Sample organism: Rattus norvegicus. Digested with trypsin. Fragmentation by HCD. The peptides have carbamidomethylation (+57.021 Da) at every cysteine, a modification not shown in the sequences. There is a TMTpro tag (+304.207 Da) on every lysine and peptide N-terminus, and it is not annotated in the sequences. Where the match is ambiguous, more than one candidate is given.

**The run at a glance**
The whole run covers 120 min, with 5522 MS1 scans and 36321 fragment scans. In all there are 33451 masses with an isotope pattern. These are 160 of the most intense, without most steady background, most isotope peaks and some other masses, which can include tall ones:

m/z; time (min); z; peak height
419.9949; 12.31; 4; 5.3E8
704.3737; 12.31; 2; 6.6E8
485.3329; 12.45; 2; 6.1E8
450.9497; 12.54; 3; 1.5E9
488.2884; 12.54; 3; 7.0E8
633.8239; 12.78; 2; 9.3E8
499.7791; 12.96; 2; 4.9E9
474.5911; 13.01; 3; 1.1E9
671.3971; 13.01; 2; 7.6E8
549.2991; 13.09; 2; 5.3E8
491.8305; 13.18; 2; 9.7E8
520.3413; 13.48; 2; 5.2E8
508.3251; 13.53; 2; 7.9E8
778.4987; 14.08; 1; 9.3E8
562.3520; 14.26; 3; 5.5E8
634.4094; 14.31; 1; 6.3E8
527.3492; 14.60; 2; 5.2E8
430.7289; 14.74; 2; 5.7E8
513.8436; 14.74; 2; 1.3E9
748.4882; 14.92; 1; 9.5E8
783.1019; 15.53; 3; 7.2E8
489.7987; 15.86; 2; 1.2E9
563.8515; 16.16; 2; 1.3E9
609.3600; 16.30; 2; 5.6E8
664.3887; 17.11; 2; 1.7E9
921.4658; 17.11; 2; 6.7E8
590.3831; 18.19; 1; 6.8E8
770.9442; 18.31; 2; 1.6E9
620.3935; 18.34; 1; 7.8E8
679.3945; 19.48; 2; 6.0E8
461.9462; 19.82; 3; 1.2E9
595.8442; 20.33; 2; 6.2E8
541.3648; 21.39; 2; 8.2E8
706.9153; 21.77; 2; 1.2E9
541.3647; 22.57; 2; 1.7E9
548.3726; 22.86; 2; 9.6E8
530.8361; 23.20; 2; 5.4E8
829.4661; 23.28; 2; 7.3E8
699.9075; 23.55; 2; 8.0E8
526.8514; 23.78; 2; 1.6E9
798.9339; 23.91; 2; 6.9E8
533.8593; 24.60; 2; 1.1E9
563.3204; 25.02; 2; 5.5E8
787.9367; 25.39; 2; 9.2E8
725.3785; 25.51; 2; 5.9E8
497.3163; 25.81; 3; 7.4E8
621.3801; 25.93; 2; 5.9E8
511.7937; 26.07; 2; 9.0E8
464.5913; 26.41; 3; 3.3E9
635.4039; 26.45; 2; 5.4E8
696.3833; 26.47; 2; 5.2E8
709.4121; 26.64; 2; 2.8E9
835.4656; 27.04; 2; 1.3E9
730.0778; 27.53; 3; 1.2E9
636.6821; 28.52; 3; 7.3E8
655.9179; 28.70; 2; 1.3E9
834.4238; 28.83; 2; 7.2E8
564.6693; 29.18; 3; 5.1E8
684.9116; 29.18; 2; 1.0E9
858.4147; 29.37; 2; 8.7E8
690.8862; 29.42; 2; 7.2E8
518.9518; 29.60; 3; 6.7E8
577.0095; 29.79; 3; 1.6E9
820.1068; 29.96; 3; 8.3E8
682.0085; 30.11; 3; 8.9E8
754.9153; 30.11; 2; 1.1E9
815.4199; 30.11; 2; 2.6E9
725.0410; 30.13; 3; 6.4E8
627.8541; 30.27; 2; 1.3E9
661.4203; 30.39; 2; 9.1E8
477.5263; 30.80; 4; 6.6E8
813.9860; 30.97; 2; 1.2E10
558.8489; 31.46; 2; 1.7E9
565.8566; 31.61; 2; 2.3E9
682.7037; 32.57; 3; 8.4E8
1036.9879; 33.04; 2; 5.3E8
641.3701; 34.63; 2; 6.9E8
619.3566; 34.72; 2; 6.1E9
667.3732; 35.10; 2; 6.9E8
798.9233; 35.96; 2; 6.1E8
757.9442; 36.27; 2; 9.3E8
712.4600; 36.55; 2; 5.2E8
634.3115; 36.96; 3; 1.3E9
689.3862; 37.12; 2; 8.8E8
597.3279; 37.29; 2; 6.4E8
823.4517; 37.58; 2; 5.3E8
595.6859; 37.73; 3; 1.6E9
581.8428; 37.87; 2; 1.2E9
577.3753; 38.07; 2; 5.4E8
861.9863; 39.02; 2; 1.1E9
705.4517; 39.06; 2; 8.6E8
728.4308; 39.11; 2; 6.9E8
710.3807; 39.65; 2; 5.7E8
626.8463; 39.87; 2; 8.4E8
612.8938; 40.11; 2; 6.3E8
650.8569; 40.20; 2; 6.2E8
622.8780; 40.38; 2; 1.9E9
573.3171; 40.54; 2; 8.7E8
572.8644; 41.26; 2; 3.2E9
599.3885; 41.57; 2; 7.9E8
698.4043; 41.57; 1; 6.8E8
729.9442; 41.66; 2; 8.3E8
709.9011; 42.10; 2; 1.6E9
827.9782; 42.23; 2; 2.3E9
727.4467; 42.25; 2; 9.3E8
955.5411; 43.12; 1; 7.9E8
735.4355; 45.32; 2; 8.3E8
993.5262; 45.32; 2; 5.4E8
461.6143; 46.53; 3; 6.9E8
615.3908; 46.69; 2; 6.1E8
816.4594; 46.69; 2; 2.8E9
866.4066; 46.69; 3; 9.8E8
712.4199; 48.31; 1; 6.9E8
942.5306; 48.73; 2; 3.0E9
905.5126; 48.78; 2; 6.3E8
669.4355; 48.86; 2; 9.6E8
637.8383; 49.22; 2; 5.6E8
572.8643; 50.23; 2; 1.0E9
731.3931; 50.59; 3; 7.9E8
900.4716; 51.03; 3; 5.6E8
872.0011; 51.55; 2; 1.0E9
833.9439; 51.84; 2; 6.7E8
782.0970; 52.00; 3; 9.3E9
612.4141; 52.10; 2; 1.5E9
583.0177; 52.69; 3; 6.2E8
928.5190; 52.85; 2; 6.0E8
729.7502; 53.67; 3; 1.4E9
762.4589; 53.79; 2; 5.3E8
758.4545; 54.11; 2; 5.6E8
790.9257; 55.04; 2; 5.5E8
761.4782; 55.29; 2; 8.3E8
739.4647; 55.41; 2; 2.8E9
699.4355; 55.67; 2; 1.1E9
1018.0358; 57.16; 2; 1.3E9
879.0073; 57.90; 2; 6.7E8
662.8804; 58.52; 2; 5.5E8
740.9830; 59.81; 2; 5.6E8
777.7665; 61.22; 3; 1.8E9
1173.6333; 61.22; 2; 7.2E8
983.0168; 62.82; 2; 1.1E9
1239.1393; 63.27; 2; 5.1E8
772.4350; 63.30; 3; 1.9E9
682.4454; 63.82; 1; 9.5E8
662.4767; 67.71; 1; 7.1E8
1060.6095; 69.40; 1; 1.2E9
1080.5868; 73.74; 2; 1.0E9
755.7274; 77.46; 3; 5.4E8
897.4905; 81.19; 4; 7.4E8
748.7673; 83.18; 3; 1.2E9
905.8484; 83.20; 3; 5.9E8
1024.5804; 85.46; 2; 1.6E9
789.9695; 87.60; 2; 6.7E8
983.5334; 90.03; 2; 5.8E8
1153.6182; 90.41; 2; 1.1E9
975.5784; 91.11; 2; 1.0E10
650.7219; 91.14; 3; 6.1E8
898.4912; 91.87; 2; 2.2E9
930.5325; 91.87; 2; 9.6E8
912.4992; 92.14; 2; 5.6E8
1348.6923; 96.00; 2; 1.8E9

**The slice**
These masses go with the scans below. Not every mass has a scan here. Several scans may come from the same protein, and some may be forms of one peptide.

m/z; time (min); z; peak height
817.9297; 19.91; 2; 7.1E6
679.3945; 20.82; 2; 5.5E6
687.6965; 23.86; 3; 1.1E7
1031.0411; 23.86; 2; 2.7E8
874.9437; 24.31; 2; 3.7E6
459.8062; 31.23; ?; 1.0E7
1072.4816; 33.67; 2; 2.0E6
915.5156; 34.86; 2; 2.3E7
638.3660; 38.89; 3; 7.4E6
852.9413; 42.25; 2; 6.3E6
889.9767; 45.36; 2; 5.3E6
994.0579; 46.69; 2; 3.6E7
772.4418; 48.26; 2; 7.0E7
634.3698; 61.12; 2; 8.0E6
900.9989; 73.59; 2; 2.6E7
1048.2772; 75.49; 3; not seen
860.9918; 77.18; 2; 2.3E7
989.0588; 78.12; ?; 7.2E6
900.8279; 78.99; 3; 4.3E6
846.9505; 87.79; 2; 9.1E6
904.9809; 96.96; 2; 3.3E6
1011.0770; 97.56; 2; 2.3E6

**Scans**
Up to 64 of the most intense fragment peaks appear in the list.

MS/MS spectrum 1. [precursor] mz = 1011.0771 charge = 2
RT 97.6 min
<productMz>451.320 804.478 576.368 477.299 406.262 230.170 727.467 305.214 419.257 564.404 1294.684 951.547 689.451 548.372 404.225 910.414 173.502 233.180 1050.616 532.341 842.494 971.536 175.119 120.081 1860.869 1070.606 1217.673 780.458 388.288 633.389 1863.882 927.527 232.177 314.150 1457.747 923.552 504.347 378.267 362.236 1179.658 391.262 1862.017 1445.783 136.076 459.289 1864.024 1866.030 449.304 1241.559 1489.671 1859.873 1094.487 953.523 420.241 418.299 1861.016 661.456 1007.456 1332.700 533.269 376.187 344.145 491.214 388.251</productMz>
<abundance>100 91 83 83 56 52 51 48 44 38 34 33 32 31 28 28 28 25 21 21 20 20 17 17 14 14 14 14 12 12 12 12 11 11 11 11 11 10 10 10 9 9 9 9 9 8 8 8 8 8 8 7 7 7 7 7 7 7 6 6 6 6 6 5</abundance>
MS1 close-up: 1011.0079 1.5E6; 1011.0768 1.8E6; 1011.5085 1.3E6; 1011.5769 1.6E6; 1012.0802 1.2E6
Peak assignments: 451.32 [y1 +K] | 564.40 [y2 +L] | 727.47 [y3 +Y] | 842.49 [y4 +D] | 971.54 [y5 +E] | 1070.61 [y6 +V] | 1217.67 [y7 +F] | 1332.70 [y8 +D] | 1445.78 [y9 +L] | 406.26 [b1 +T] | 477.30 [b2 +A] | 576.37 [b3 +V] | 689.45 [b4 +L] | 804.48 [b5 +D] | 951.55 [b6 +F] | 1050.62 [b7 +V] | 1179.66 [b8 +E] | 1294.68 [b9 +D] | 1457.75 [b10 +Y] | 953.52 [y5-H2O] | 459.29 [b2-H2O] | 378.27 [a1] | 449.30 [a2] | 548.37 [a3] | 661.46 [a4] | 923.55 [a6] | 344.15 [internal VED] | 376.19 [internal LDF] | 491.21 [internal DFVE] | 120.08 [immonium F] | 136.08 [immonium Y] | 305.21 [whole tag]
Peptide: TAVLDFVEDYLK, high
Probable second peptide in the scan: NITFFSTNCVEGTAR (2+, m/z 1011.01): 175.12 [y1] | 404.23 [y4] | 532.34 [b2] | 533.27 [y5] | 633.39 [b3] | 780.46 [b4] | 927.53 [b5] | 1007.46 [y9] | 1094.49 [y10] | 1241.56 [y11] | 1489.67 [y13]

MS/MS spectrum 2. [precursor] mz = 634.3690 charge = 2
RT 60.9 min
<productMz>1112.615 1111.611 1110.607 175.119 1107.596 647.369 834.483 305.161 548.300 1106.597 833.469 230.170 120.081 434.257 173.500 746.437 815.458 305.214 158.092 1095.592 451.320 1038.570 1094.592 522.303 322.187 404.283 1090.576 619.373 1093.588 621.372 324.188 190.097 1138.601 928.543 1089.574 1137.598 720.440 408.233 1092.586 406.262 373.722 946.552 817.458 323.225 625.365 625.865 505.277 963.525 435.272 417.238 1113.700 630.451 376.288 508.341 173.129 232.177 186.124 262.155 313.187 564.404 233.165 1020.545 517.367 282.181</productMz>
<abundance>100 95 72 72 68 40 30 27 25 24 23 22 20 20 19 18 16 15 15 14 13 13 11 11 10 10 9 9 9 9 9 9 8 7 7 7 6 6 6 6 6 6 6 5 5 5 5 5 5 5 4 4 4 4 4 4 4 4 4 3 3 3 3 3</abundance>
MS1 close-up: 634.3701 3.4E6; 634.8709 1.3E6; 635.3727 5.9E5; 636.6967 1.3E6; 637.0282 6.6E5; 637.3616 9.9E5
Peak assignments: 175.12 [y1 +R] | 322.19 [y2 +F] | 435.27 [y3 +L] | 522.30 [y4 +S] | 621.37 [y5 +V] | 720.44 [y6 +V] | 834.48 [y7 +N] | 434.26 [b1 +E] | 548.30 [b2 +N] | 647.37 [b3 +V] | 746.44 [b4 +V] | 833.47 [b5 +S] | 946.55 [b6 +L] | 158.09 [y1-NH3] | 305.16 [y2-NH3] | 505.28 [y4-NH3] | 817.46 [y7-NH3] | 815.46 [b5-H2O] | 928.54 [b6-H2O] | 406.26 [a1] | 619.37 [a3] | 625.37 [p-H2O++] | 313.19 [internal NVV] | 120.08 [immonium F] | 305.21 [whole tag] | 625.87 [p-H2O++ iso1]
Peptide: ENVVSLFR, high

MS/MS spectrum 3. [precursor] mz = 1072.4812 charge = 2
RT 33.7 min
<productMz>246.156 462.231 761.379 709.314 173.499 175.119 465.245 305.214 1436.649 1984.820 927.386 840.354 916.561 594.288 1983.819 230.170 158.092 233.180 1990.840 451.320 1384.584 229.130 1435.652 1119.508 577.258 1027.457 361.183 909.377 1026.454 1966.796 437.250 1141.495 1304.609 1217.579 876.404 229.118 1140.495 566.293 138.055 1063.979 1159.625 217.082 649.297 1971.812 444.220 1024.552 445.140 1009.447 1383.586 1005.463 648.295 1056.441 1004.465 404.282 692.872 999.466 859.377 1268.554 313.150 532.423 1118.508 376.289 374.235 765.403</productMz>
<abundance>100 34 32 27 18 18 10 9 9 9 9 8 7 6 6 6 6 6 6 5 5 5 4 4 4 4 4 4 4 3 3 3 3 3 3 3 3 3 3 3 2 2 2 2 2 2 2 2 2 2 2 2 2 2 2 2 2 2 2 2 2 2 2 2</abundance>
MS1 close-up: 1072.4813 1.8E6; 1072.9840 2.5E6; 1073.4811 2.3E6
Peak assignments: 175.12 [y1 +R] | 246.16 [y2 +A] | 361.18 [y3 +D] | 462.23 [y4 +T] | 577.26 [y5 +D] | 648.30 [y6 +A] | 761.38 [y7 +L] | 876.40 [y8 +D] | 1004.47 [y9 +Q] | 1118.51 [y10 +N] | 1217.58 [y11 +V] | 1304.61 [y12 +S] | 1435.65 [y13 +M] | 465.25 [b1 +C] | 594.29 [b2 +E] | 709.31 [b3 +D] | 840.35 [b4 +M] | 927.39 [b5 +S] | 1026.45 [b6 +V] | 1140.50 [b7 +N] | 1268.55 [b8 +Q] | 1383.59 [b9 +D] | 158.09 [y1-NH3] | 229.13 [y2-NH3] | 444.22 [y4-H2O] | 859.38 [y8-NH3] | 909.38 [b5-H2O] | 437.25 [a1] | 566.29 [a2] | 217.08 [internal DT] | 229.12 [internal DL] | 305.21 [whole tag] | 1005.46 [y9 iso1] | 1027.46 [b6 iso1] | 1141.50 [b7 iso1]
Peptide: CEDMSVNQDLADTDAR, high

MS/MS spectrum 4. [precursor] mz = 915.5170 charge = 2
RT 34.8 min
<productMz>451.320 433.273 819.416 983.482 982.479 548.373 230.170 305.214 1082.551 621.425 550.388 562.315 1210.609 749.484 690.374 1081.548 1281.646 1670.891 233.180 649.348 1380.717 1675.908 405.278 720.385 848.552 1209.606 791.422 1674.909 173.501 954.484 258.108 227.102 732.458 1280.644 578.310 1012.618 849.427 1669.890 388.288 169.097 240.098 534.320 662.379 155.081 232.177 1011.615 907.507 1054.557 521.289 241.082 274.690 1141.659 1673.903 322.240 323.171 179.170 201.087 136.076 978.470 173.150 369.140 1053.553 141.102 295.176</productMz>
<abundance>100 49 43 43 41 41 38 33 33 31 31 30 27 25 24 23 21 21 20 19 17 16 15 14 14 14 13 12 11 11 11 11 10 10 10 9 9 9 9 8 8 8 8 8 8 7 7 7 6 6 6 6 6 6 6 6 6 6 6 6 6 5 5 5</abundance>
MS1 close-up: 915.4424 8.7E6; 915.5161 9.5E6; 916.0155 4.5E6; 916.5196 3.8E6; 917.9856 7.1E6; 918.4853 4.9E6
Peak assignments: 451.32 [y1 +K] | 550.39 [y2 +V] | 621.43 [y3 +A] | 749.48 [y4 +Q] | 848.55 [y5 +V] | 1011.62 [y6 +Y] | 433.27 [b1 +Q] | 562.32 [b2 +E] | 690.37 [b3 +Q] | 819.42 [b4 +E] | 982.48 [b5 +Y] | 1081.55 [b6 +V] | 1209.61 [b7 +Q] | 1280.64 [b8 +A] | 732.46 [y4-NH3] | 405.28 [a1] | 534.32 [a2] | 662.38 [a3] | 791.42 [a4] | 954.48 [a5] | 1053.55 [a6] | 240.10 [internal EQ-H2O] | 258.11 [internal EQ] | 136.08 [immonium Y] | 305.21 [whole tag] | 983.48 [b5 iso1] | 1012.62 [y6 iso1]
Peptide: QEQEYVQAVK, high

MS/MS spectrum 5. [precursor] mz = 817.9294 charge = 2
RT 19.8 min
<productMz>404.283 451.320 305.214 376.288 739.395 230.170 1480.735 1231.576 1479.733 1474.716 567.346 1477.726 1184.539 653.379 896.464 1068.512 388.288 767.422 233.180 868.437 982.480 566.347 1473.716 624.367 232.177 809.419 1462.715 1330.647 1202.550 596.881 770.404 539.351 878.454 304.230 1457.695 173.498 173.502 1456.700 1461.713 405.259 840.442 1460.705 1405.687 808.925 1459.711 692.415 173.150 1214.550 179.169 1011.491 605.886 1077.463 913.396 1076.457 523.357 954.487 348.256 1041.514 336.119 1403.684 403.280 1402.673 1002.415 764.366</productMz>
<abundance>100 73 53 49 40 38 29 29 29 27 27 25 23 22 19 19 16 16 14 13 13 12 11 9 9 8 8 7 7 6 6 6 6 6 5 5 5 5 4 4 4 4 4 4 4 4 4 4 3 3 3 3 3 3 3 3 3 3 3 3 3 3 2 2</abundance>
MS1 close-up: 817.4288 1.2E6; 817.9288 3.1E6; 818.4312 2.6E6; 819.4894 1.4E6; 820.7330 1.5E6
Peak assignments: 451.32 [y1 +K] | 566.35 [y2 +D] | 653.38 [y3 +S] | 767.42 [y4 +N] | 896.46 [y5 +E] | 1011.49 [y6 +D] | 1068.51 [y7 +G] | 1231.58 [y8 +Y] | 404.28 [b1 +V] | 567.35 [b2 +Y] | 624.37 [b3 +G] | 739.40 [b4 +D] | 868.44 [b5 +E] | 982.48 [b6 +N] | 1184.54 [b8 +SD] | 878.45 [y5-H2O] | 1214.55 [y8-NH3] | 376.29 [a1] | 539.35 [a2] | 840.44 [a5] | 954.49 [a6] | 808.93 [p-H2O++] | 809.42 [p-NH3++] | 336.12 [internal YGD] | 305.21 [whole tag]
Peptide: VYGDENSDK, high

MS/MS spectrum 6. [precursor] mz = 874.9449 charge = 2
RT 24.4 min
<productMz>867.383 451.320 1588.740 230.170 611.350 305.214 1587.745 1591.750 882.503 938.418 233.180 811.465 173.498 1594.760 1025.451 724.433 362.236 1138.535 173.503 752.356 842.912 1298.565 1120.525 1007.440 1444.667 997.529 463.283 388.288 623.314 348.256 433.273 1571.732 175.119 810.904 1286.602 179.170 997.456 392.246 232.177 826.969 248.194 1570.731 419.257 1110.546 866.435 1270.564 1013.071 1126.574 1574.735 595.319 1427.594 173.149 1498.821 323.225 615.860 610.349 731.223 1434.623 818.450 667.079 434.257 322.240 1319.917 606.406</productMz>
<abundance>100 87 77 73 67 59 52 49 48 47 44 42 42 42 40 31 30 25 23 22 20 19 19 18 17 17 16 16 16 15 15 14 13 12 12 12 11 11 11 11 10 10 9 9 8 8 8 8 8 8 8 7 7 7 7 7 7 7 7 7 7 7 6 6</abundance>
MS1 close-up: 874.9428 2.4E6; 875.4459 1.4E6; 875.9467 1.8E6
Peak assignments: 451.32 [y1 +K] | 611.35 [y2 +C] | 724.43 [y3 +L] | 811.47 [y4 +S] | 882.50 [y5 +A] | 997.53 [y6 +D] | 1126.57 [y7 +E] | 1286.60 [y8 +C] | 362.24 [b1 +G] | 463.28 [b2 +T] | 623.31 [b3 +C] | 752.36 [b4 +E] | 867.38 [b5 +D] | 938.42 [b6 +A] | 1025.45 [b7 +S] | 1138.54 [b8 +L] | 1298.57 [b9 +C] | 1007.44 [b7-H2O] | 1120.53 [b8-H2O] | 595.32 [a3] | 997.46 [a7] | 1110.55 [a8] | 1270.56 [a9] | 866.44 [p-NH3++] | 305.21 [whole tag]
Peptide: GTCEDASLCK, high

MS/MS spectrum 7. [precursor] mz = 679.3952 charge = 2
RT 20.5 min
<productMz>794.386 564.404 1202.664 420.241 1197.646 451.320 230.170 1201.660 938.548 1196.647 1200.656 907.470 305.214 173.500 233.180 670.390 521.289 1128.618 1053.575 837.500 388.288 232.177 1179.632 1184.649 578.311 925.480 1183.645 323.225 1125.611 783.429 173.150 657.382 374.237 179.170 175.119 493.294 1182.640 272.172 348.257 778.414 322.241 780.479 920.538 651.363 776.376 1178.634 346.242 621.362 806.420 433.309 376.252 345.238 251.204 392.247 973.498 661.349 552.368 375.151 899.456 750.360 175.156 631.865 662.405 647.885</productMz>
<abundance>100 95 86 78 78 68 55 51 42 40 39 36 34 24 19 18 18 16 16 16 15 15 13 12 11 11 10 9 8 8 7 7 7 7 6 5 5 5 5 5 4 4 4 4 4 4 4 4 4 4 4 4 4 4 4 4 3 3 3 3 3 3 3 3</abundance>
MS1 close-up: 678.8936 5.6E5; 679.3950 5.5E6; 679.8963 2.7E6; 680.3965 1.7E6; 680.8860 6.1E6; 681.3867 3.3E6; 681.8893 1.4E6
Peak assignments: 451.32 [y1 +K] | 564.40 [y2 +L] | 780.48 [y4 +TD] | 837.50 [y5 +G] | 938.55 [y6 +T] | 420.24 [b1 +D] | 521.29 [b2 +T] | 578.31 [b3 +G] | 794.39 [b5 +TD] | 907.47 [b6 +L] | 433.31 [y1-H2O] | 662.41 [y3-NH3] | 920.54 [y6-H2O] | 661.35 [b4-H2O] | 776.38 [b5-H2O] | 392.25 [a1] | 493.29 [a2] | 670.39 [p-H2O++] | 375.15 [internal TGTD] | 305.21 [whole tag]
Peptide: DTGTDLK, fairly high

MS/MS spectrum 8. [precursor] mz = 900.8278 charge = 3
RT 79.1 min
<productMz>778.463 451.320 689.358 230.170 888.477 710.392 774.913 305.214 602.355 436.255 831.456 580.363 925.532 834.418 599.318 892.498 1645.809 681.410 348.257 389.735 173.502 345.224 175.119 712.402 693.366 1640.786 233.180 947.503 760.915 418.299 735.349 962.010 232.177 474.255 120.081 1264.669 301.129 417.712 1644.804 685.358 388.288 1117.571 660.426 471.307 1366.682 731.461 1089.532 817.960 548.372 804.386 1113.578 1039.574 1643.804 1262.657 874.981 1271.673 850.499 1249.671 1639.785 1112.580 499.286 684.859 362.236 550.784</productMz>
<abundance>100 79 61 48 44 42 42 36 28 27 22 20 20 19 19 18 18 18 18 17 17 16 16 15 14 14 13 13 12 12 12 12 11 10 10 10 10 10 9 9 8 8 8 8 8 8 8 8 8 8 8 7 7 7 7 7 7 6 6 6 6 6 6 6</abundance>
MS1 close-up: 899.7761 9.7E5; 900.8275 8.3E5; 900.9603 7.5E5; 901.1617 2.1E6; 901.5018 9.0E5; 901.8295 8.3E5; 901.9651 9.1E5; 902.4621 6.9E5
Peak assignments: 451.32 [y1 +K] | 580.36 [y2 +E] | 681.41 [y3 +T] | 778.46 [y4 +P] | 389.74 [y4++] | 925.53 [y5 +F] | 1039.57 [y6 +N] | 362.24 [b1 +G] | 471.31 [b3++ +FK] | 602.36 [b5++ +FD] | 710.39 [b7++ +TD] | 774.91 [b8++ +E] | 831.46 [b9++ +L] | 888.48 [b10++ +N] | 962.01 [b11++ +F] | 1264.67 [y8-NH3] | 120.08 [immonium F] | 305.21 [whole tag]
Peptide: GFKFDTDELNFPTEK, high

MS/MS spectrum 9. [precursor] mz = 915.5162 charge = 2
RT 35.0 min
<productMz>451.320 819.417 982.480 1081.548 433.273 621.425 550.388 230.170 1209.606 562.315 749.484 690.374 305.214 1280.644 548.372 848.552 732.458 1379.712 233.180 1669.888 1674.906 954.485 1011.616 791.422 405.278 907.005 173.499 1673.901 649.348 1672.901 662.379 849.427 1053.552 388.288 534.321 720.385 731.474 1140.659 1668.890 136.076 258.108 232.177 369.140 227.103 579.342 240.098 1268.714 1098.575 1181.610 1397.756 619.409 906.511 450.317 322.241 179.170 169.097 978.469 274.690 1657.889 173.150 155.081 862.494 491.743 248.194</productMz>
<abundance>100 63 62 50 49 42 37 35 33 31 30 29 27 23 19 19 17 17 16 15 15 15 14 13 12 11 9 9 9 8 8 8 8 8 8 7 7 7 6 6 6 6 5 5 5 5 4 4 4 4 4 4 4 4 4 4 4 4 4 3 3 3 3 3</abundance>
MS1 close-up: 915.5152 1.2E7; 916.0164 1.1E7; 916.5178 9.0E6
Same precursor as scan 4 and at about the same time. Shared peaks include that scan's b7, b8, y1, y2, y3, y4, y5 and y6.
Peak assignments: 451.32 [y1 +K] | 550.39 [y2 +V] | 621.43 [y3 +A] | 749.48 [y4 +Q] | 848.55 [y5 +V] | 1011.62 [y6 +Y] | 1140.66 [y7 +E] | 1268.71 [y8 +Q] | 1397.76 [y9 +E] | 433.27 [b1 +Q] | 562.32 [b2 +E] | 690.37 [b3 +Q] | 819.42 [b4 +E] | 982.48 [b5 +Y] | 1081.55 [b6 +V] | 1209.61 [b7 +Q] | 1280.64 [b8 +A] | 1379.71 [b9 +V] | 731.47 [y4-H2O] | 732.46 [y4-NH3] | 405.28 [a1] | 534.32 [a2] | 662.38 [a3] | 791.42 [a4] | 954.49 [a5] | 1053.55 [a6] | 1181.61 [a7] | 906.51 [p-H2O++] | 907.01 [p-NH3++] | 240.10 [internal EQ-H2O] | 258.11 [internal EQ] | 136.08 [immonium Y] | 305.21 [whole tag]
Peptide: QEQEYVQAVK, high

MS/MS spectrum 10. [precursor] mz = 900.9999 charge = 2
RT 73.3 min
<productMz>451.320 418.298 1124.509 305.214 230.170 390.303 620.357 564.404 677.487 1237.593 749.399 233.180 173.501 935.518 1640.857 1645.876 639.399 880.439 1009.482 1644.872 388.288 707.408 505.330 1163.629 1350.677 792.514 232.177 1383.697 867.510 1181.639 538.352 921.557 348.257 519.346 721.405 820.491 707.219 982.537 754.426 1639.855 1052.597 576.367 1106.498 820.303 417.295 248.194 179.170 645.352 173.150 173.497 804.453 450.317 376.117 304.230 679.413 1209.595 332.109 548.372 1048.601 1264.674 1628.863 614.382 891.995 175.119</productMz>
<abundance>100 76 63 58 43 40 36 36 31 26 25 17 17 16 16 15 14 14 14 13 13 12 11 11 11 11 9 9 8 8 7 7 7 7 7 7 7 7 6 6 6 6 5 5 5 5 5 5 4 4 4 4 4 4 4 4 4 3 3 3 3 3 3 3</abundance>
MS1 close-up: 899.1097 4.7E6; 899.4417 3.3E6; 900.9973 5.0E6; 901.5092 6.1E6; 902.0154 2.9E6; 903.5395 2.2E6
Peak assignments: 451.32 [y1 +K] | 564.40 [y2 +I] | 677.49 [y3 +I] | 792.51 [y4 +D] | 921.56 [y5 +E] | 1052.60 [y6 +M] | 1181.64 [y7 +E] | 1383.70 [y9 +SD] | 418.30 [b1 +I] | 505.33 [b2 +S] | 620.36 [b3 +D] | 749.40 [b4 +E] | 880.44 [b5 +M] | 1009.48 [b6 +E] | 1124.51 [b7 +D] | 1237.59 [b8 +I] | 1350.68 [b9 +I] | 1163.63 [y7-H2O] | 1106.50 [b7-H2O] | 390.30 [a1] | 721.41 [a4] | 1209.60 [a8] | 892.00 [p-H2O++] | 332.11 [internal SDE] | 376.12 [internal DEM] | 305.21 [whole tag]
Peptide: ISDEMEDIIK, high

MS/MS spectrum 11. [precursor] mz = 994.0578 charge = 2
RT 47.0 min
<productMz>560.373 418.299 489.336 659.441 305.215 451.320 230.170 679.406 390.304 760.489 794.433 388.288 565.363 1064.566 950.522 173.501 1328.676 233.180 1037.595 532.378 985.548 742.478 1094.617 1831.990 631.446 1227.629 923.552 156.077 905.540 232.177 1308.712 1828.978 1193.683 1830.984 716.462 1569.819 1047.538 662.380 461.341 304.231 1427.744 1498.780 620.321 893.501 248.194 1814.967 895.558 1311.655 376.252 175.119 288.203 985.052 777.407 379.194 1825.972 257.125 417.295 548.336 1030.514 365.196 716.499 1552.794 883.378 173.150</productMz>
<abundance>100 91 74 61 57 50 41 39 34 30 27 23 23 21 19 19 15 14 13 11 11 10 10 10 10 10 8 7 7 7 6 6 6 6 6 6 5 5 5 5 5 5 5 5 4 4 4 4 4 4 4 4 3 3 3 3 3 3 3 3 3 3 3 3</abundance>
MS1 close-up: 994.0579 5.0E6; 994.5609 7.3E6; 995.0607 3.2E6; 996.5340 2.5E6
Peak assignments: 451.32 [y1 +K] | 565.36 [y2 +N] | 679.41 [y3 +N] | 794.43 [y4 +D] | 893.50 [y5 +V] | 950.52 [y6 +G] | 1064.57 [y7 +N] | 1227.63 [y8 +Y] | 1328.68 [y9 +T] | 1427.74 [y10 +V] | 1498.78 [y11 +A] | 1569.82 [y12 +A] | 418.30 [b1 +L] | 489.34 [b2 +A] | 560.37 [b3 +A] | 659.44 [b4 +V] | 760.49 [b5 +T] | 923.55 [b6 +Y] | 1037.60 [b7 +N] | 1094.62 [b8 +G] | 1193.68 [b9 +V] | 1308.71 [b10 +D] | 548.34 [y2-NH3] | 662.38 [y3-NH3] | 777.41 [y4-NH3] | 1047.54 [y7-NH3] | 1311.66 [y9-NH3] | 1552.79 [y12-NH3] | 742.48 [b5-H2O] | 905.54 [b6-H2O] | 390.30 [a1] | 461.34 [a2] | 532.38 [a3] | 631.45 [a4] | 895.56 [a6] | 985.05 [p-H2O++] | 985.55 [p-NH3++] | 305.22 [whole tag]
Peptide: LAAVTYNGVDNNK, high

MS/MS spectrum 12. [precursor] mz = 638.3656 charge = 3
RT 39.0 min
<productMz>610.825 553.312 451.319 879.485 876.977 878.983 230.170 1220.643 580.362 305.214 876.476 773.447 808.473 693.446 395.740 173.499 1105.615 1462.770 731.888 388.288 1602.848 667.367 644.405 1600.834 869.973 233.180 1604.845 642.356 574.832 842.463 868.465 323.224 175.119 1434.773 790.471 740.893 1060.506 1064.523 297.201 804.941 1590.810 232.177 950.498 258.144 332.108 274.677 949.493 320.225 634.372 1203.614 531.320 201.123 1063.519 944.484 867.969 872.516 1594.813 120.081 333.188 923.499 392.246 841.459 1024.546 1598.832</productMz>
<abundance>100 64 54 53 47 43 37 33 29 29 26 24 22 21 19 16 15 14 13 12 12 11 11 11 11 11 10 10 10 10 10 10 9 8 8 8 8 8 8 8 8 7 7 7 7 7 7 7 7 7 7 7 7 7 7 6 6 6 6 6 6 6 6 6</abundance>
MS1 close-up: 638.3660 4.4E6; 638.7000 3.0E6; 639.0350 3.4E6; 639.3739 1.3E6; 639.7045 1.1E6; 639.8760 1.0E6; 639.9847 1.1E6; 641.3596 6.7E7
Peak assignments: 451.32 [y1 +K] | 580.36 [y2 +E] | 693.45 [y3 +L] | 808.47 [y4 +D] | 923.50 [y5 +D] | 1024.55 [y6 +T] | 392.25 [b1 +S] | 274.68 [b2++ +R] | 790.47 [b4 +LE] | 395.74 [b4++] | 1105.62 [b7 +VTD] | 553.31 [b7++] | 1220.64 [b8 +D] | 610.83 [b8++] | 667.37 [b9++ +L] | 1462.77 [b10 +E] | 731.89 [b10++] | 531.32 [b2-NH3] | 644.41 [b3-NH3] | 773.45 [b4-NH3] | 872.52 [b5-NH3] | 1203.61 [b8-NH3] | 1434.77 [a10] | 201.12 [internal VT] | 332.11 [internal TDD] | 305.21 [whole tag]
Peptide: SRLEVTDDLEK, high

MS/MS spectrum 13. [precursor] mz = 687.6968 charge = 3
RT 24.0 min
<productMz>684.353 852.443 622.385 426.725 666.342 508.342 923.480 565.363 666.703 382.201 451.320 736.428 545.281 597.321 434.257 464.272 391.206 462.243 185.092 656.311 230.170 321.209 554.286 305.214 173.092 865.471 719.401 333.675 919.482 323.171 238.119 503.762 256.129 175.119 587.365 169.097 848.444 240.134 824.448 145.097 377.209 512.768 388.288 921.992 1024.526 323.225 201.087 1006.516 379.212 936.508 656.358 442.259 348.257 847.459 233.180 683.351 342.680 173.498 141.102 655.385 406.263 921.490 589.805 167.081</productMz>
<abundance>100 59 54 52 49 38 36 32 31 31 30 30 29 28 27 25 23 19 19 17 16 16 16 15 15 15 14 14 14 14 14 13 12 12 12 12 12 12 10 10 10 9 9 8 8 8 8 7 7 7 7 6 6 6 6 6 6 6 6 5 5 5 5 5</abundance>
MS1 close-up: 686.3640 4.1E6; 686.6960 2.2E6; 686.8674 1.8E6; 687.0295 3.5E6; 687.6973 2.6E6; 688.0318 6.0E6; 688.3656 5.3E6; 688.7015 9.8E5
Peak assignments: 451.32 [y1 +K] | 508.34 [y2 +G] | 565.36 [y3 +G] | 622.39 [y4 +G] | 736.43 [y5 +N] | 865.47 [y6 +E] | 936.51 [y7 +A] | 434.26 [b1 +E] | 597.32 [b2 +Y] | 684.35 [b3 +S] | 852.44 [b5 +PA] | 923.48 [b6 +A] | 1024.53 [b7 +T] | 719.40 [y5-NH3] | 847.46 [y6-H2O] | 848.44 [y6-NH3] | 919.48 [y7-NH3] | 666.34 [b3-H2O] | 1006.52 [b7-H2O] | 406.26 [a1] | 656.36 [a3] | 824.45 [a5] | 141.10 [internal PA-CO] | 145.10 [internal AT-CO] | 167.08 [internal SP-H2O] | 169.10 [internal PA] | 173.09 [internal AT] | 185.09 [internal SP] | 201.09 [internal AE] | 238.12 [internal SPA-H2O] | 240.13 [internal PAA] | 256.13 [internal SPA] | 305.21 [whole tag]
Peptide: EYSPAATTAENGGGK, high

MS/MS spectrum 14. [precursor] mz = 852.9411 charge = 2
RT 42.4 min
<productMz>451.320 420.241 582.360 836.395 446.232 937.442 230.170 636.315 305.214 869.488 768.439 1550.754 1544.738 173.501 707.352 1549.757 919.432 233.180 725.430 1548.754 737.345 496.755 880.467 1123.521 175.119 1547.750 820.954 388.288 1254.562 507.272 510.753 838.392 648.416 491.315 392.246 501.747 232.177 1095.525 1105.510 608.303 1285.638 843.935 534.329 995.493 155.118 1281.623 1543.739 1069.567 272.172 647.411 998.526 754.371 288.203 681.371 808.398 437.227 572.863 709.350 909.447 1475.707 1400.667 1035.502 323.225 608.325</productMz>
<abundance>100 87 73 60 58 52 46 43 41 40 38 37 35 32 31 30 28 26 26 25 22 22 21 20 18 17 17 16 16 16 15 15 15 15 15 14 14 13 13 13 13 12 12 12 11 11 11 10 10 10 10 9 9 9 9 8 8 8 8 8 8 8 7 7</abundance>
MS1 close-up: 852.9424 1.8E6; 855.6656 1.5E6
Peak assignments: 451.32 [y1 +K] | 582.36 [y2 +M] | 768.44 [y3 +W] | 869.49 [y4 +T] | 998.53 [y5 +E] | 1069.57 [y6 +A] | 1285.64 [y8 +SE] | 420.24 [b1 +D] | 507.27 [b2 +S] | 636.32 [b3 +E] | 707.35 [b4 +A] | 836.40 [b5 +E] | 937.44 [b6 +T] | 1123.52 [b7 +W] | 1254.56 [b8 +M] | 919.43 [b6-H2O] | 1105.51 [b7-H2O] | 392.25 [a1] | 608.33 [a3] | 808.40 [a5] | 909.45 [a6] | 1095.53 [a7] | 843.94 [p-H2O++] | 305.21 [whole tag]
Peptide: DSEAETWMK, high

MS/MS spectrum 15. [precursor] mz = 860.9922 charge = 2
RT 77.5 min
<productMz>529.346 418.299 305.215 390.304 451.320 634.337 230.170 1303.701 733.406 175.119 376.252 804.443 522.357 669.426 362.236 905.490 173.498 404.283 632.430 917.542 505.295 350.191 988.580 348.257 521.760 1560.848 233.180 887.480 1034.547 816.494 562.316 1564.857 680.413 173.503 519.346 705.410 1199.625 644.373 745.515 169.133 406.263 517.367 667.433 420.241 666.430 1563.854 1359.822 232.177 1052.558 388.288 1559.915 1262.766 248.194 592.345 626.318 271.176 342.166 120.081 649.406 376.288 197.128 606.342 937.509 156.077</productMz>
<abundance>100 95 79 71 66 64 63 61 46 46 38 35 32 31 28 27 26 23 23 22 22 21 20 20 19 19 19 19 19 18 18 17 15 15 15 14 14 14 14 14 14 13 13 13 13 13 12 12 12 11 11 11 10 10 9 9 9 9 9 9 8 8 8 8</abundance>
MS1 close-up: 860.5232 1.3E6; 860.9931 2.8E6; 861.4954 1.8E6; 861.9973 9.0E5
Peak assignments: 451.32 [y1 +K] | 522.36 [y2 +A] | 669.43 [y3 +F] | 816.49 [y4 +F] | 917.54 [y5 +T] | 988.58 [y6 +A] | 376.25 [b1 +A] | 505.30 [b2 +E] | 634.34 [b3 +E] | 733.41 [b4 +V] | 804.44 [b5 +A] | 905.49 [b6 +T] | 1052.56 [b7 +F] | 1199.63 [b8 +F] | 887.48 [b6-H2O] | 1034.55 [b7-H2O] | 348.26 [a1] | 606.34 [a3] | 705.41 [a4] | 120.08 [immonium F] | 305.22 [whole tag]
Peptide: AEEVATFFAK, high

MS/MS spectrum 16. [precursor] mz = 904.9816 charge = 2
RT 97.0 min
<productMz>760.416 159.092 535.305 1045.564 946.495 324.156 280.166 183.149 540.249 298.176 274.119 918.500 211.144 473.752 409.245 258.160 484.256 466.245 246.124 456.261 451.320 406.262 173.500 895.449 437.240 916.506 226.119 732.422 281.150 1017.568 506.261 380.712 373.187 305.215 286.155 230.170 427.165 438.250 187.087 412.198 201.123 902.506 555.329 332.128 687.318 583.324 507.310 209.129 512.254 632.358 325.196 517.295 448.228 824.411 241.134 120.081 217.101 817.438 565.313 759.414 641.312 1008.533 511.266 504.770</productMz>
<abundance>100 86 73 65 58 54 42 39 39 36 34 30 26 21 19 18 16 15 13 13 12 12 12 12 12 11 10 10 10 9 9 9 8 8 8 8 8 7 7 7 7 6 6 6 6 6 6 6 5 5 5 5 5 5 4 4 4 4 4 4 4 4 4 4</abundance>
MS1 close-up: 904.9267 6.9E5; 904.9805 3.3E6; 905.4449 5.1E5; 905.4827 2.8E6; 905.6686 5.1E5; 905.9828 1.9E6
Peak assignments: 281.15 [y2 +VY] | 406.26 [b1 +T] | 535.31 [b2 +E] | 632.36 [b3 +P] | 760.42 [b4 +Q] | 946.50 [b5 +W] | 1045.56 [b6 +V] | 517.30 [b2-H2O] | 507.31 [a2] | 732.42 [a4] | 918.50 [a5] | 1017.57 [a6] | 280.17 [internal PIS-H2O] | 298.18 [internal PIS] | 373.19 [internal SWV] | 412.20 [internal PQW] | 484.26 [internal PISW] | 511.27 [internal PQWV] | 583.32 [internal PISWV] | 159.09 [immonium W] | 305.22 [whole tag]
Peptide: TEPQWVPISWVY, high

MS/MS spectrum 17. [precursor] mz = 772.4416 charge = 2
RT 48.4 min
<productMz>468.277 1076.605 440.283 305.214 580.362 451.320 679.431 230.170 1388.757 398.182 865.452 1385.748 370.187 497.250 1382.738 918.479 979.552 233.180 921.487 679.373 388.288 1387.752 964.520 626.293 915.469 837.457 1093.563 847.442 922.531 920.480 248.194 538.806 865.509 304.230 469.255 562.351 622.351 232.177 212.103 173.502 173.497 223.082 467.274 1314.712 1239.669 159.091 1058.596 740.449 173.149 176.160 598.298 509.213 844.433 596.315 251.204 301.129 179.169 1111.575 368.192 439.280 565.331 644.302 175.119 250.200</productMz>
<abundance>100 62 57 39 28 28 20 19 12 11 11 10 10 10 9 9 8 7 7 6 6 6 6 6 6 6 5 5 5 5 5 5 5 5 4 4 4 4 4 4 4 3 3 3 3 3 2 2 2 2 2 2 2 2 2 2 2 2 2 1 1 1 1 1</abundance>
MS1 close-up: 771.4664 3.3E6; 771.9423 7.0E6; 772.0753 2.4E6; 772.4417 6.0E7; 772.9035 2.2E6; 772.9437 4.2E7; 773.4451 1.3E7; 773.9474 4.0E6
Peak assignments: 451.32 [y1 +K] | 580.36 [y2 +E] | 679.43 [y3 +V] | 865.51 [y4 +W] | 922.53 [y5 +G] | 979.55 [y6 +G] | 1076.61 [y7 +P] | 538.81 [y7++] | 468.28 [b1 +Y] | 565.33 [b2 +P] | 622.35 [b3 +G] | 679.37 [b4 +G] | 865.45 [b5 +W] | 964.52 [b6 +V] | 1093.56 [b7 +E] | 562.35 [y2-H2O] | 1058.60 [y7-H2O] | 847.44 [b5-H2O] | 440.28 [a1] | 837.46 [a5] | 212.10 [internal PGG] | 301.13 [internal GGW] | 398.18 [internal PGGW] | 497.25 [internal PGGWV] | 626.29 [internal PGGWVE] | 159.09 [immonium W] | 305.21 [whole tag]
Peptide: YPGGWVEK, high

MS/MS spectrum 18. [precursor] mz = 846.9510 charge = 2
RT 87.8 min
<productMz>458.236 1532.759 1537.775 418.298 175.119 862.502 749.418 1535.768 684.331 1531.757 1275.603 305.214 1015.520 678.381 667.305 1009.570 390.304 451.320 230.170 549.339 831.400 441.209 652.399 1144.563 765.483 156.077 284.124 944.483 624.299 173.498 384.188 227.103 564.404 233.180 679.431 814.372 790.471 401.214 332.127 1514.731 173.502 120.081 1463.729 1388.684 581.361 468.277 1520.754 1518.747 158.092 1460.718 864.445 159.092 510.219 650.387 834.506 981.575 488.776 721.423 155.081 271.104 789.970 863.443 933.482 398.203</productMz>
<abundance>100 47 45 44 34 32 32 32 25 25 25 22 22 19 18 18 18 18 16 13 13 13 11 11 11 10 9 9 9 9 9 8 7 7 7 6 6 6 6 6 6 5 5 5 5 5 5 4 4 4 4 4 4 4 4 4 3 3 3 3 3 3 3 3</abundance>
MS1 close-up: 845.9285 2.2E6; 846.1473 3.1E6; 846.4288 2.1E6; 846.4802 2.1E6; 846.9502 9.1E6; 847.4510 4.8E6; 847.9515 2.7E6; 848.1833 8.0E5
Peak assignments: 175.12 [y1 +R] | 401.21 [y3 +PE] | 458.24 [y4 +G] | 684.33 [y6 +PE] | 831.40 [y7 +F] | 944.48 [y8 +L] | 1015.52 [y9 +A] | 1144.56 [y10 +E] | 1275.60 [y11 +M] | 418.30 [b1 +L] | 549.34 [b2 +M] | 678.38 [b3 +E] | 749.42 [b4 +A] | 862.50 [b5 +L] | 1009.57 [b6 +F] | 158.09 [y1-NH3] | 384.19 [y3-NH3] | 441.21 [y4-NH3] | 667.31 [y6-NH3] | 814.37 [y7-NH3] | 390.30 [a1] | 650.39 [a3] | 721.42 [a4] | 834.51 [a5] | 981.58 [a6] | 155.08 [internal GP] | 227.10 [internal PE] | 284.12 [internal PEG] | 332.13 [internal MEA] | 510.22 [internal PEGPE] | 120.08 [immonium F] | 305.21 [whole tag]
Peptide: LMEALFPEGPER, high

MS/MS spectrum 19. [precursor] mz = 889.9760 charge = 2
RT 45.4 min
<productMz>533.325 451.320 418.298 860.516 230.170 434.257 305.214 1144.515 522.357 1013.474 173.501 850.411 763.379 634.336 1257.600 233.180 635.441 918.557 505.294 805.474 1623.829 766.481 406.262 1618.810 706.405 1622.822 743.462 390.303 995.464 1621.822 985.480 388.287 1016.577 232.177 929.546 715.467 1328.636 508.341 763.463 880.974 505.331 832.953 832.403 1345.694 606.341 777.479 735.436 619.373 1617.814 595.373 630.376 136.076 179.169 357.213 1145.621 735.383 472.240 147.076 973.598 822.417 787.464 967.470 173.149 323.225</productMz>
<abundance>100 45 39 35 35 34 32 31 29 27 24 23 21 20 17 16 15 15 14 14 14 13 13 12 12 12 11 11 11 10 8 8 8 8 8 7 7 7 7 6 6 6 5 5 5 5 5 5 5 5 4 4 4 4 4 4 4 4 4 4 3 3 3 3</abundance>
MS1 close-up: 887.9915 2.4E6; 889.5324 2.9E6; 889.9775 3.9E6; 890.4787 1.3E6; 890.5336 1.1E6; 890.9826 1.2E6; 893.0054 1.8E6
Peak assignments: 451.32 [y1 +K] | 522.36 [y2 +A] | 635.44 [y3 +L] | 766.48 [y4 +M] | 929.55 [y5 +Y] | 1016.58 [y6 +S] | 1145.62 [y7 +E] | 1345.69 [y9 +AE] | 434.26 [b1 +E] | 505.29 [b2 +A] | 634.34 [b3 +E] | 763.38 [b4 +E] | 850.41 [b5 +S] | 1013.47 [b6 +Y] | 1144.52 [b7 +M] | 1257.60 [b8 +L] | 1328.64 [b9 +A] | 505.33 [y2-NH3] | 832.40 [b5-H2O] | 995.46 [b6-H2O] | 406.26 [a1] | 606.34 [a3] | 735.38 [a4] | 822.42 [a5] | 985.48 [a6] | 880.97 [p-H2O++] | 136.08 [immonium Y] | 305.21 [whole tag]
Peptide: EAEESYMLAK, high
Probable second peptide in the scan: TVNSVLPPASGK (2+, m/z 889.54): 508.34 [y2] | 595.37 [y3] | 619.37 [b3] | 706.41 [b4] | 763.46 [y5] | 805.47 [b5] | 860.52 [y6] | 918.56 [b6] | 973.60 [y7]

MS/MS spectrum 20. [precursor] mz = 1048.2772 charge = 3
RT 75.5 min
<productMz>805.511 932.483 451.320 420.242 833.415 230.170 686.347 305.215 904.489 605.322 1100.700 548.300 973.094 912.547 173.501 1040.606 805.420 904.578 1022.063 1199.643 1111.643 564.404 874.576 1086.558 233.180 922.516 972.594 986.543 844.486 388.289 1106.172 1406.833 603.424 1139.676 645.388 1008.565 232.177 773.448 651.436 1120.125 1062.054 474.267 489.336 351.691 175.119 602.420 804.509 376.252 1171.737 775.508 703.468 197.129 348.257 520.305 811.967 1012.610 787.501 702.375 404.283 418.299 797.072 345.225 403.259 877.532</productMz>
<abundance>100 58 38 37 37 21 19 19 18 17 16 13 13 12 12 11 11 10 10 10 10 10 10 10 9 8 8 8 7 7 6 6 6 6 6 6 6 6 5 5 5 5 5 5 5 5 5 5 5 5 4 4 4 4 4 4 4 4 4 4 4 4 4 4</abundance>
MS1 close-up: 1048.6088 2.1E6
Peak assignments: 451.32 [y1 +K] | 564.40 [y2 +L] | 651.44 [y3 +S] | 805.51 [y5 +PG] | 403.26 [y5++] | 904.58 [y6 +V] | 1100.70 [y8 +PV] | 1171.74 [y9 +A] | 972.59 [y13++] | 1106.17 [y16++ +PGL] | 420.24 [b1 +D] | 548.30 [b2 +Q] | 605.32 [b3 +G] | 702.38 [b4 +P] | 833.42 [b5 +M] | 932.48 [b6 +V] | 1086.56 [b8 +PG] | 1199.64 [b9 +L] | 922.52 [b12++ +PKD] | 986.54 [b13++ +Q] | 1022.06 [b14++ +A] | 1120.13 [b16++ +PV] | 787.50 [y5-H2O] | 520.31 [a2] | 805.42 [a5] | 904.49 [a6] | 197.13 [internal VP] | 645.39 [internal PKD] | 773.45 [internal PKDQ] | 844.49 [internal PKDQA] | 912.55 [internal PGLPKD] | 305.22 [whole tag] | 973.09 [y13++ iso1]
Peptide: DQGPMVPGLPKDQAPVVPGSLK, high

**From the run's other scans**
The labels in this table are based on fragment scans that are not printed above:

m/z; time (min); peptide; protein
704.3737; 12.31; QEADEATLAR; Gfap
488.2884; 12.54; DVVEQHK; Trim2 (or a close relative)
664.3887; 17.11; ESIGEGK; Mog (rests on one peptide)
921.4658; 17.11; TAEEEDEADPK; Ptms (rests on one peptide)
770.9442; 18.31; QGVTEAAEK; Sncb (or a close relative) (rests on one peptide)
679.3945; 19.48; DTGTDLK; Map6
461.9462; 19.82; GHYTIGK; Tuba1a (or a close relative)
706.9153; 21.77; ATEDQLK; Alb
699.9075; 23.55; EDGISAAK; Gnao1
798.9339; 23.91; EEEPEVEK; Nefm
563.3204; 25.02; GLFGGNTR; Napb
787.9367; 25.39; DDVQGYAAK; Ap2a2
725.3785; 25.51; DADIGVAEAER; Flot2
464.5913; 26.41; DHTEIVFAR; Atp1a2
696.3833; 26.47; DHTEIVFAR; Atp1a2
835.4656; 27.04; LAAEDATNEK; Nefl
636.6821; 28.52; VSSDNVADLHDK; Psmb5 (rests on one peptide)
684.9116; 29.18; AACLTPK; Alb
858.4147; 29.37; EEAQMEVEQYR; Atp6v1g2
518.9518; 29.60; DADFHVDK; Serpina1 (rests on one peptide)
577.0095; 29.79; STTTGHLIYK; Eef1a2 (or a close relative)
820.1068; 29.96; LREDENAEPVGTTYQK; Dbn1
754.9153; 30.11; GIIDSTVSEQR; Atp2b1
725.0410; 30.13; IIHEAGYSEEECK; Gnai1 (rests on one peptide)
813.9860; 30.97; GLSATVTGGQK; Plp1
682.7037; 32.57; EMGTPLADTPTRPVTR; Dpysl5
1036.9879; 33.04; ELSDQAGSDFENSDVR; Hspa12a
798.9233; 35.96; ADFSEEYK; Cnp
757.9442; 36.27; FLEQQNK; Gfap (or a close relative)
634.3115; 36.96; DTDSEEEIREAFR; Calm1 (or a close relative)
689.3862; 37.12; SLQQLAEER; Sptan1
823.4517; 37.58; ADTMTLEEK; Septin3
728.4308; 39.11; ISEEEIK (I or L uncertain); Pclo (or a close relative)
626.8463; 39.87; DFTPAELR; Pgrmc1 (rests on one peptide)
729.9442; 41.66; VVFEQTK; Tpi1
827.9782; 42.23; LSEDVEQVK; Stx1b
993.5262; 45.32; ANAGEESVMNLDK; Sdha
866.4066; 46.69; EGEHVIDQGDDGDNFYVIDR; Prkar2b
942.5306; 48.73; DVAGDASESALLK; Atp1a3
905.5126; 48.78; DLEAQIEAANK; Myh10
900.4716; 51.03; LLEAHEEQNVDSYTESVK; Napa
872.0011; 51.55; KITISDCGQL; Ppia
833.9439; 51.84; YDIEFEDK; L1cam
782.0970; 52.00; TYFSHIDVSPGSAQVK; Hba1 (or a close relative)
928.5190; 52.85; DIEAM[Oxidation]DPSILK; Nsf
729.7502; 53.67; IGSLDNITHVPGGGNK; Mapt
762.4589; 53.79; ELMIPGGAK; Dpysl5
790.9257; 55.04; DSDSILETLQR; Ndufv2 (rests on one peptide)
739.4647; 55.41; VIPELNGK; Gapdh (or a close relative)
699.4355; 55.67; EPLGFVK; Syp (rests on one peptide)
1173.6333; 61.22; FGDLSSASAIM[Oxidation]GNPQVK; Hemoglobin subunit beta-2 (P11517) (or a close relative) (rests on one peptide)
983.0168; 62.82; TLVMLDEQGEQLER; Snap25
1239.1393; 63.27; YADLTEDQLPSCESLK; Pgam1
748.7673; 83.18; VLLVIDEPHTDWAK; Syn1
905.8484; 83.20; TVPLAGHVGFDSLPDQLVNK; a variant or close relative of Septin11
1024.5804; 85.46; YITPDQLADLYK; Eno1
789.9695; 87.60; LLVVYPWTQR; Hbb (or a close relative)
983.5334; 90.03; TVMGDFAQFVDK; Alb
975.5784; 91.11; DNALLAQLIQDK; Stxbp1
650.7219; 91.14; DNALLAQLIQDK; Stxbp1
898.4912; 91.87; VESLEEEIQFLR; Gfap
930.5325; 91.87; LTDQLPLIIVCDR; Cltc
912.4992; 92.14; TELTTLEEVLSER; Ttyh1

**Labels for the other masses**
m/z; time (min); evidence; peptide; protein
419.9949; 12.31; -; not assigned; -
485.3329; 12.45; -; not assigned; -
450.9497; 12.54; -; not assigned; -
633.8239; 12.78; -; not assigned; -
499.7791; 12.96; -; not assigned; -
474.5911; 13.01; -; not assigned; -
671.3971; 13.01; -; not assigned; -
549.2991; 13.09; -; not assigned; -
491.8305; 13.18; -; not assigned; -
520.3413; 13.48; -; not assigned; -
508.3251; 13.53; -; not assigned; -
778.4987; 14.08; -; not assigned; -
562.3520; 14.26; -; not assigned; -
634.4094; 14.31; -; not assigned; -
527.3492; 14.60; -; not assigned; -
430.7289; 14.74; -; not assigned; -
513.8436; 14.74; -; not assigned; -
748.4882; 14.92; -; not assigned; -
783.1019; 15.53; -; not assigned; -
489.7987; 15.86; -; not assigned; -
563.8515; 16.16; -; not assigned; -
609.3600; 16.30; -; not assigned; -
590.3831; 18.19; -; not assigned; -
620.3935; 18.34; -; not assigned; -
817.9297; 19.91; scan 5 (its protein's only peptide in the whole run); VYGDENSDK; Spag9 (rests on one peptide)
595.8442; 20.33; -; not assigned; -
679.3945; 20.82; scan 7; DTGTDLK; Map6
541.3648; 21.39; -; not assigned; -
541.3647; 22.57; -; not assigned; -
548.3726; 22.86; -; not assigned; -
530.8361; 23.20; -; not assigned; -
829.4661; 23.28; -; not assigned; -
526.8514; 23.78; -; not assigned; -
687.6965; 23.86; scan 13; EYSPAATTAENGGGK; Atp1a2
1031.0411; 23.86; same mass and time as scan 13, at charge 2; EYSPAATTAENGGGK; Atp1a2
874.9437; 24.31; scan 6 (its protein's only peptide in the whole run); GTCEDASLCK; Lcmt1 (rests on one peptide)
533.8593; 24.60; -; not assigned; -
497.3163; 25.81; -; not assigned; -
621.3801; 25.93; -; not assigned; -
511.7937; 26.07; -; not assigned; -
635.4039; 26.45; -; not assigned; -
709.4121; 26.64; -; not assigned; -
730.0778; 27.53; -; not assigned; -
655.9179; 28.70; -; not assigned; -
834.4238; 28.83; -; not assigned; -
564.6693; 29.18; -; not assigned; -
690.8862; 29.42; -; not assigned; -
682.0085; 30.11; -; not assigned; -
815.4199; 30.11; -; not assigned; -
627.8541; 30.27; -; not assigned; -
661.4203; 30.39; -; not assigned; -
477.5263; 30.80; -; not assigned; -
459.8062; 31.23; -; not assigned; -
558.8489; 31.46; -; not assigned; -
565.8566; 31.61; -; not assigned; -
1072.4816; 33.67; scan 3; CEDMSVNQDLADTDAR; Anxa1
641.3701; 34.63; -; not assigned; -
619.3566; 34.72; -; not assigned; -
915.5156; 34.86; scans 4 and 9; QEQEYVQAVK; Anxa1
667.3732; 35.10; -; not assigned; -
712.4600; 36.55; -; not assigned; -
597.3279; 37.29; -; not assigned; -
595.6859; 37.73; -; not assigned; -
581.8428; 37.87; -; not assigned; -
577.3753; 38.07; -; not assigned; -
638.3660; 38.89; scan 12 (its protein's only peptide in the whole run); SRLEVTDDLEK; Ppm1a (rests on one peptide)
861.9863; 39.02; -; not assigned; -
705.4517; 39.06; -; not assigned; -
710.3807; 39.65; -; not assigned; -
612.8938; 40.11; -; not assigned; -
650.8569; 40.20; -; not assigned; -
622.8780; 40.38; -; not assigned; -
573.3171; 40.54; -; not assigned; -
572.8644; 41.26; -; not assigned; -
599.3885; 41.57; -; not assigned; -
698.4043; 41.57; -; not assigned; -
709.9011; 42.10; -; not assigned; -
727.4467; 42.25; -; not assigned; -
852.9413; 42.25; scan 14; DSEAETWMK; Tmtc3
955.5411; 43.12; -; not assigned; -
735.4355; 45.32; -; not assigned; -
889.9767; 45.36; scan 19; EAEESYMLAK; Tmtc3
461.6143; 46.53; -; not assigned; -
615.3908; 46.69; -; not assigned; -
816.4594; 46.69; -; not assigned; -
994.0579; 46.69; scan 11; LAAVTYNGVDNNK; Septin7
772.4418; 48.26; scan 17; YPGGWVEK; Atp1a2
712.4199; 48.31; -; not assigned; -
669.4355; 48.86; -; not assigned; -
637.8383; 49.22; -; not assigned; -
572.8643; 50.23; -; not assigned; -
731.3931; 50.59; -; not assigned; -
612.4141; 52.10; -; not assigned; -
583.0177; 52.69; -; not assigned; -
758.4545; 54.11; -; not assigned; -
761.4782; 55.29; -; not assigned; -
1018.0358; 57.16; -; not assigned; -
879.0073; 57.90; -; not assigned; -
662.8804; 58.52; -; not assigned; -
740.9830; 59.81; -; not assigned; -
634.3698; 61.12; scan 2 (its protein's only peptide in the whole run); ENVVSLFR; Ttc39b (rests on one peptide)
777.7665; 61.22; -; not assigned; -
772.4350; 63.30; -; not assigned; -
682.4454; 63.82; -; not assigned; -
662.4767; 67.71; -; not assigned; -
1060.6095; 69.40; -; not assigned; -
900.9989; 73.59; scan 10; ISDEMEDIIK; Ggct
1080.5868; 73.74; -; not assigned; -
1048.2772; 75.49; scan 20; DQGPMVPGLPKDQAPVVPGSLK; Map6
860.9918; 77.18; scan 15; AEEVATFFAK; Top1
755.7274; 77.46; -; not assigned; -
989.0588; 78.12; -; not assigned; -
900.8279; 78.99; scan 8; GFKFDTDELNFPTEK; Atp1a2
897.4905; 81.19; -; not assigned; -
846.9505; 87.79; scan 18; LMEALFPEGPER; Arhgef2
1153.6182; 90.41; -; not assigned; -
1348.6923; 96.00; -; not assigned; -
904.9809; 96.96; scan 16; TEPQWVPISWVY; Pals2
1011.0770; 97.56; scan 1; TAVLDFVEDYLK; Stx18

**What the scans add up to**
- Scans 3, 4 and 9: 2 peptides of Annexin A1 (Anxa1, P07150). These scans cover residues 17-26 and 189-204 of its 346 residues.
- Scans 7 and 20: 2 peptides of Microtubule-associated protein 6 (Map6, Q63560). These scans cover residues 657-678 and 824-830 of its 952 residues.
- Scans 8, 13 and 17: 3 peptides of Sodium/potassium-transporting ATPase subunit alpha-2 (Atp1a2, P06686). These scans cover residues 8-22, 565-579 and 1009-1016 of its 1020 residues.
- Scans 14 and 19: 2 peptides of Protein O-mannosyl-transferase TMTC3 (Tmtc3, A6IG92). These scans cover residues 503-512 and 689-697 of its 920 residues.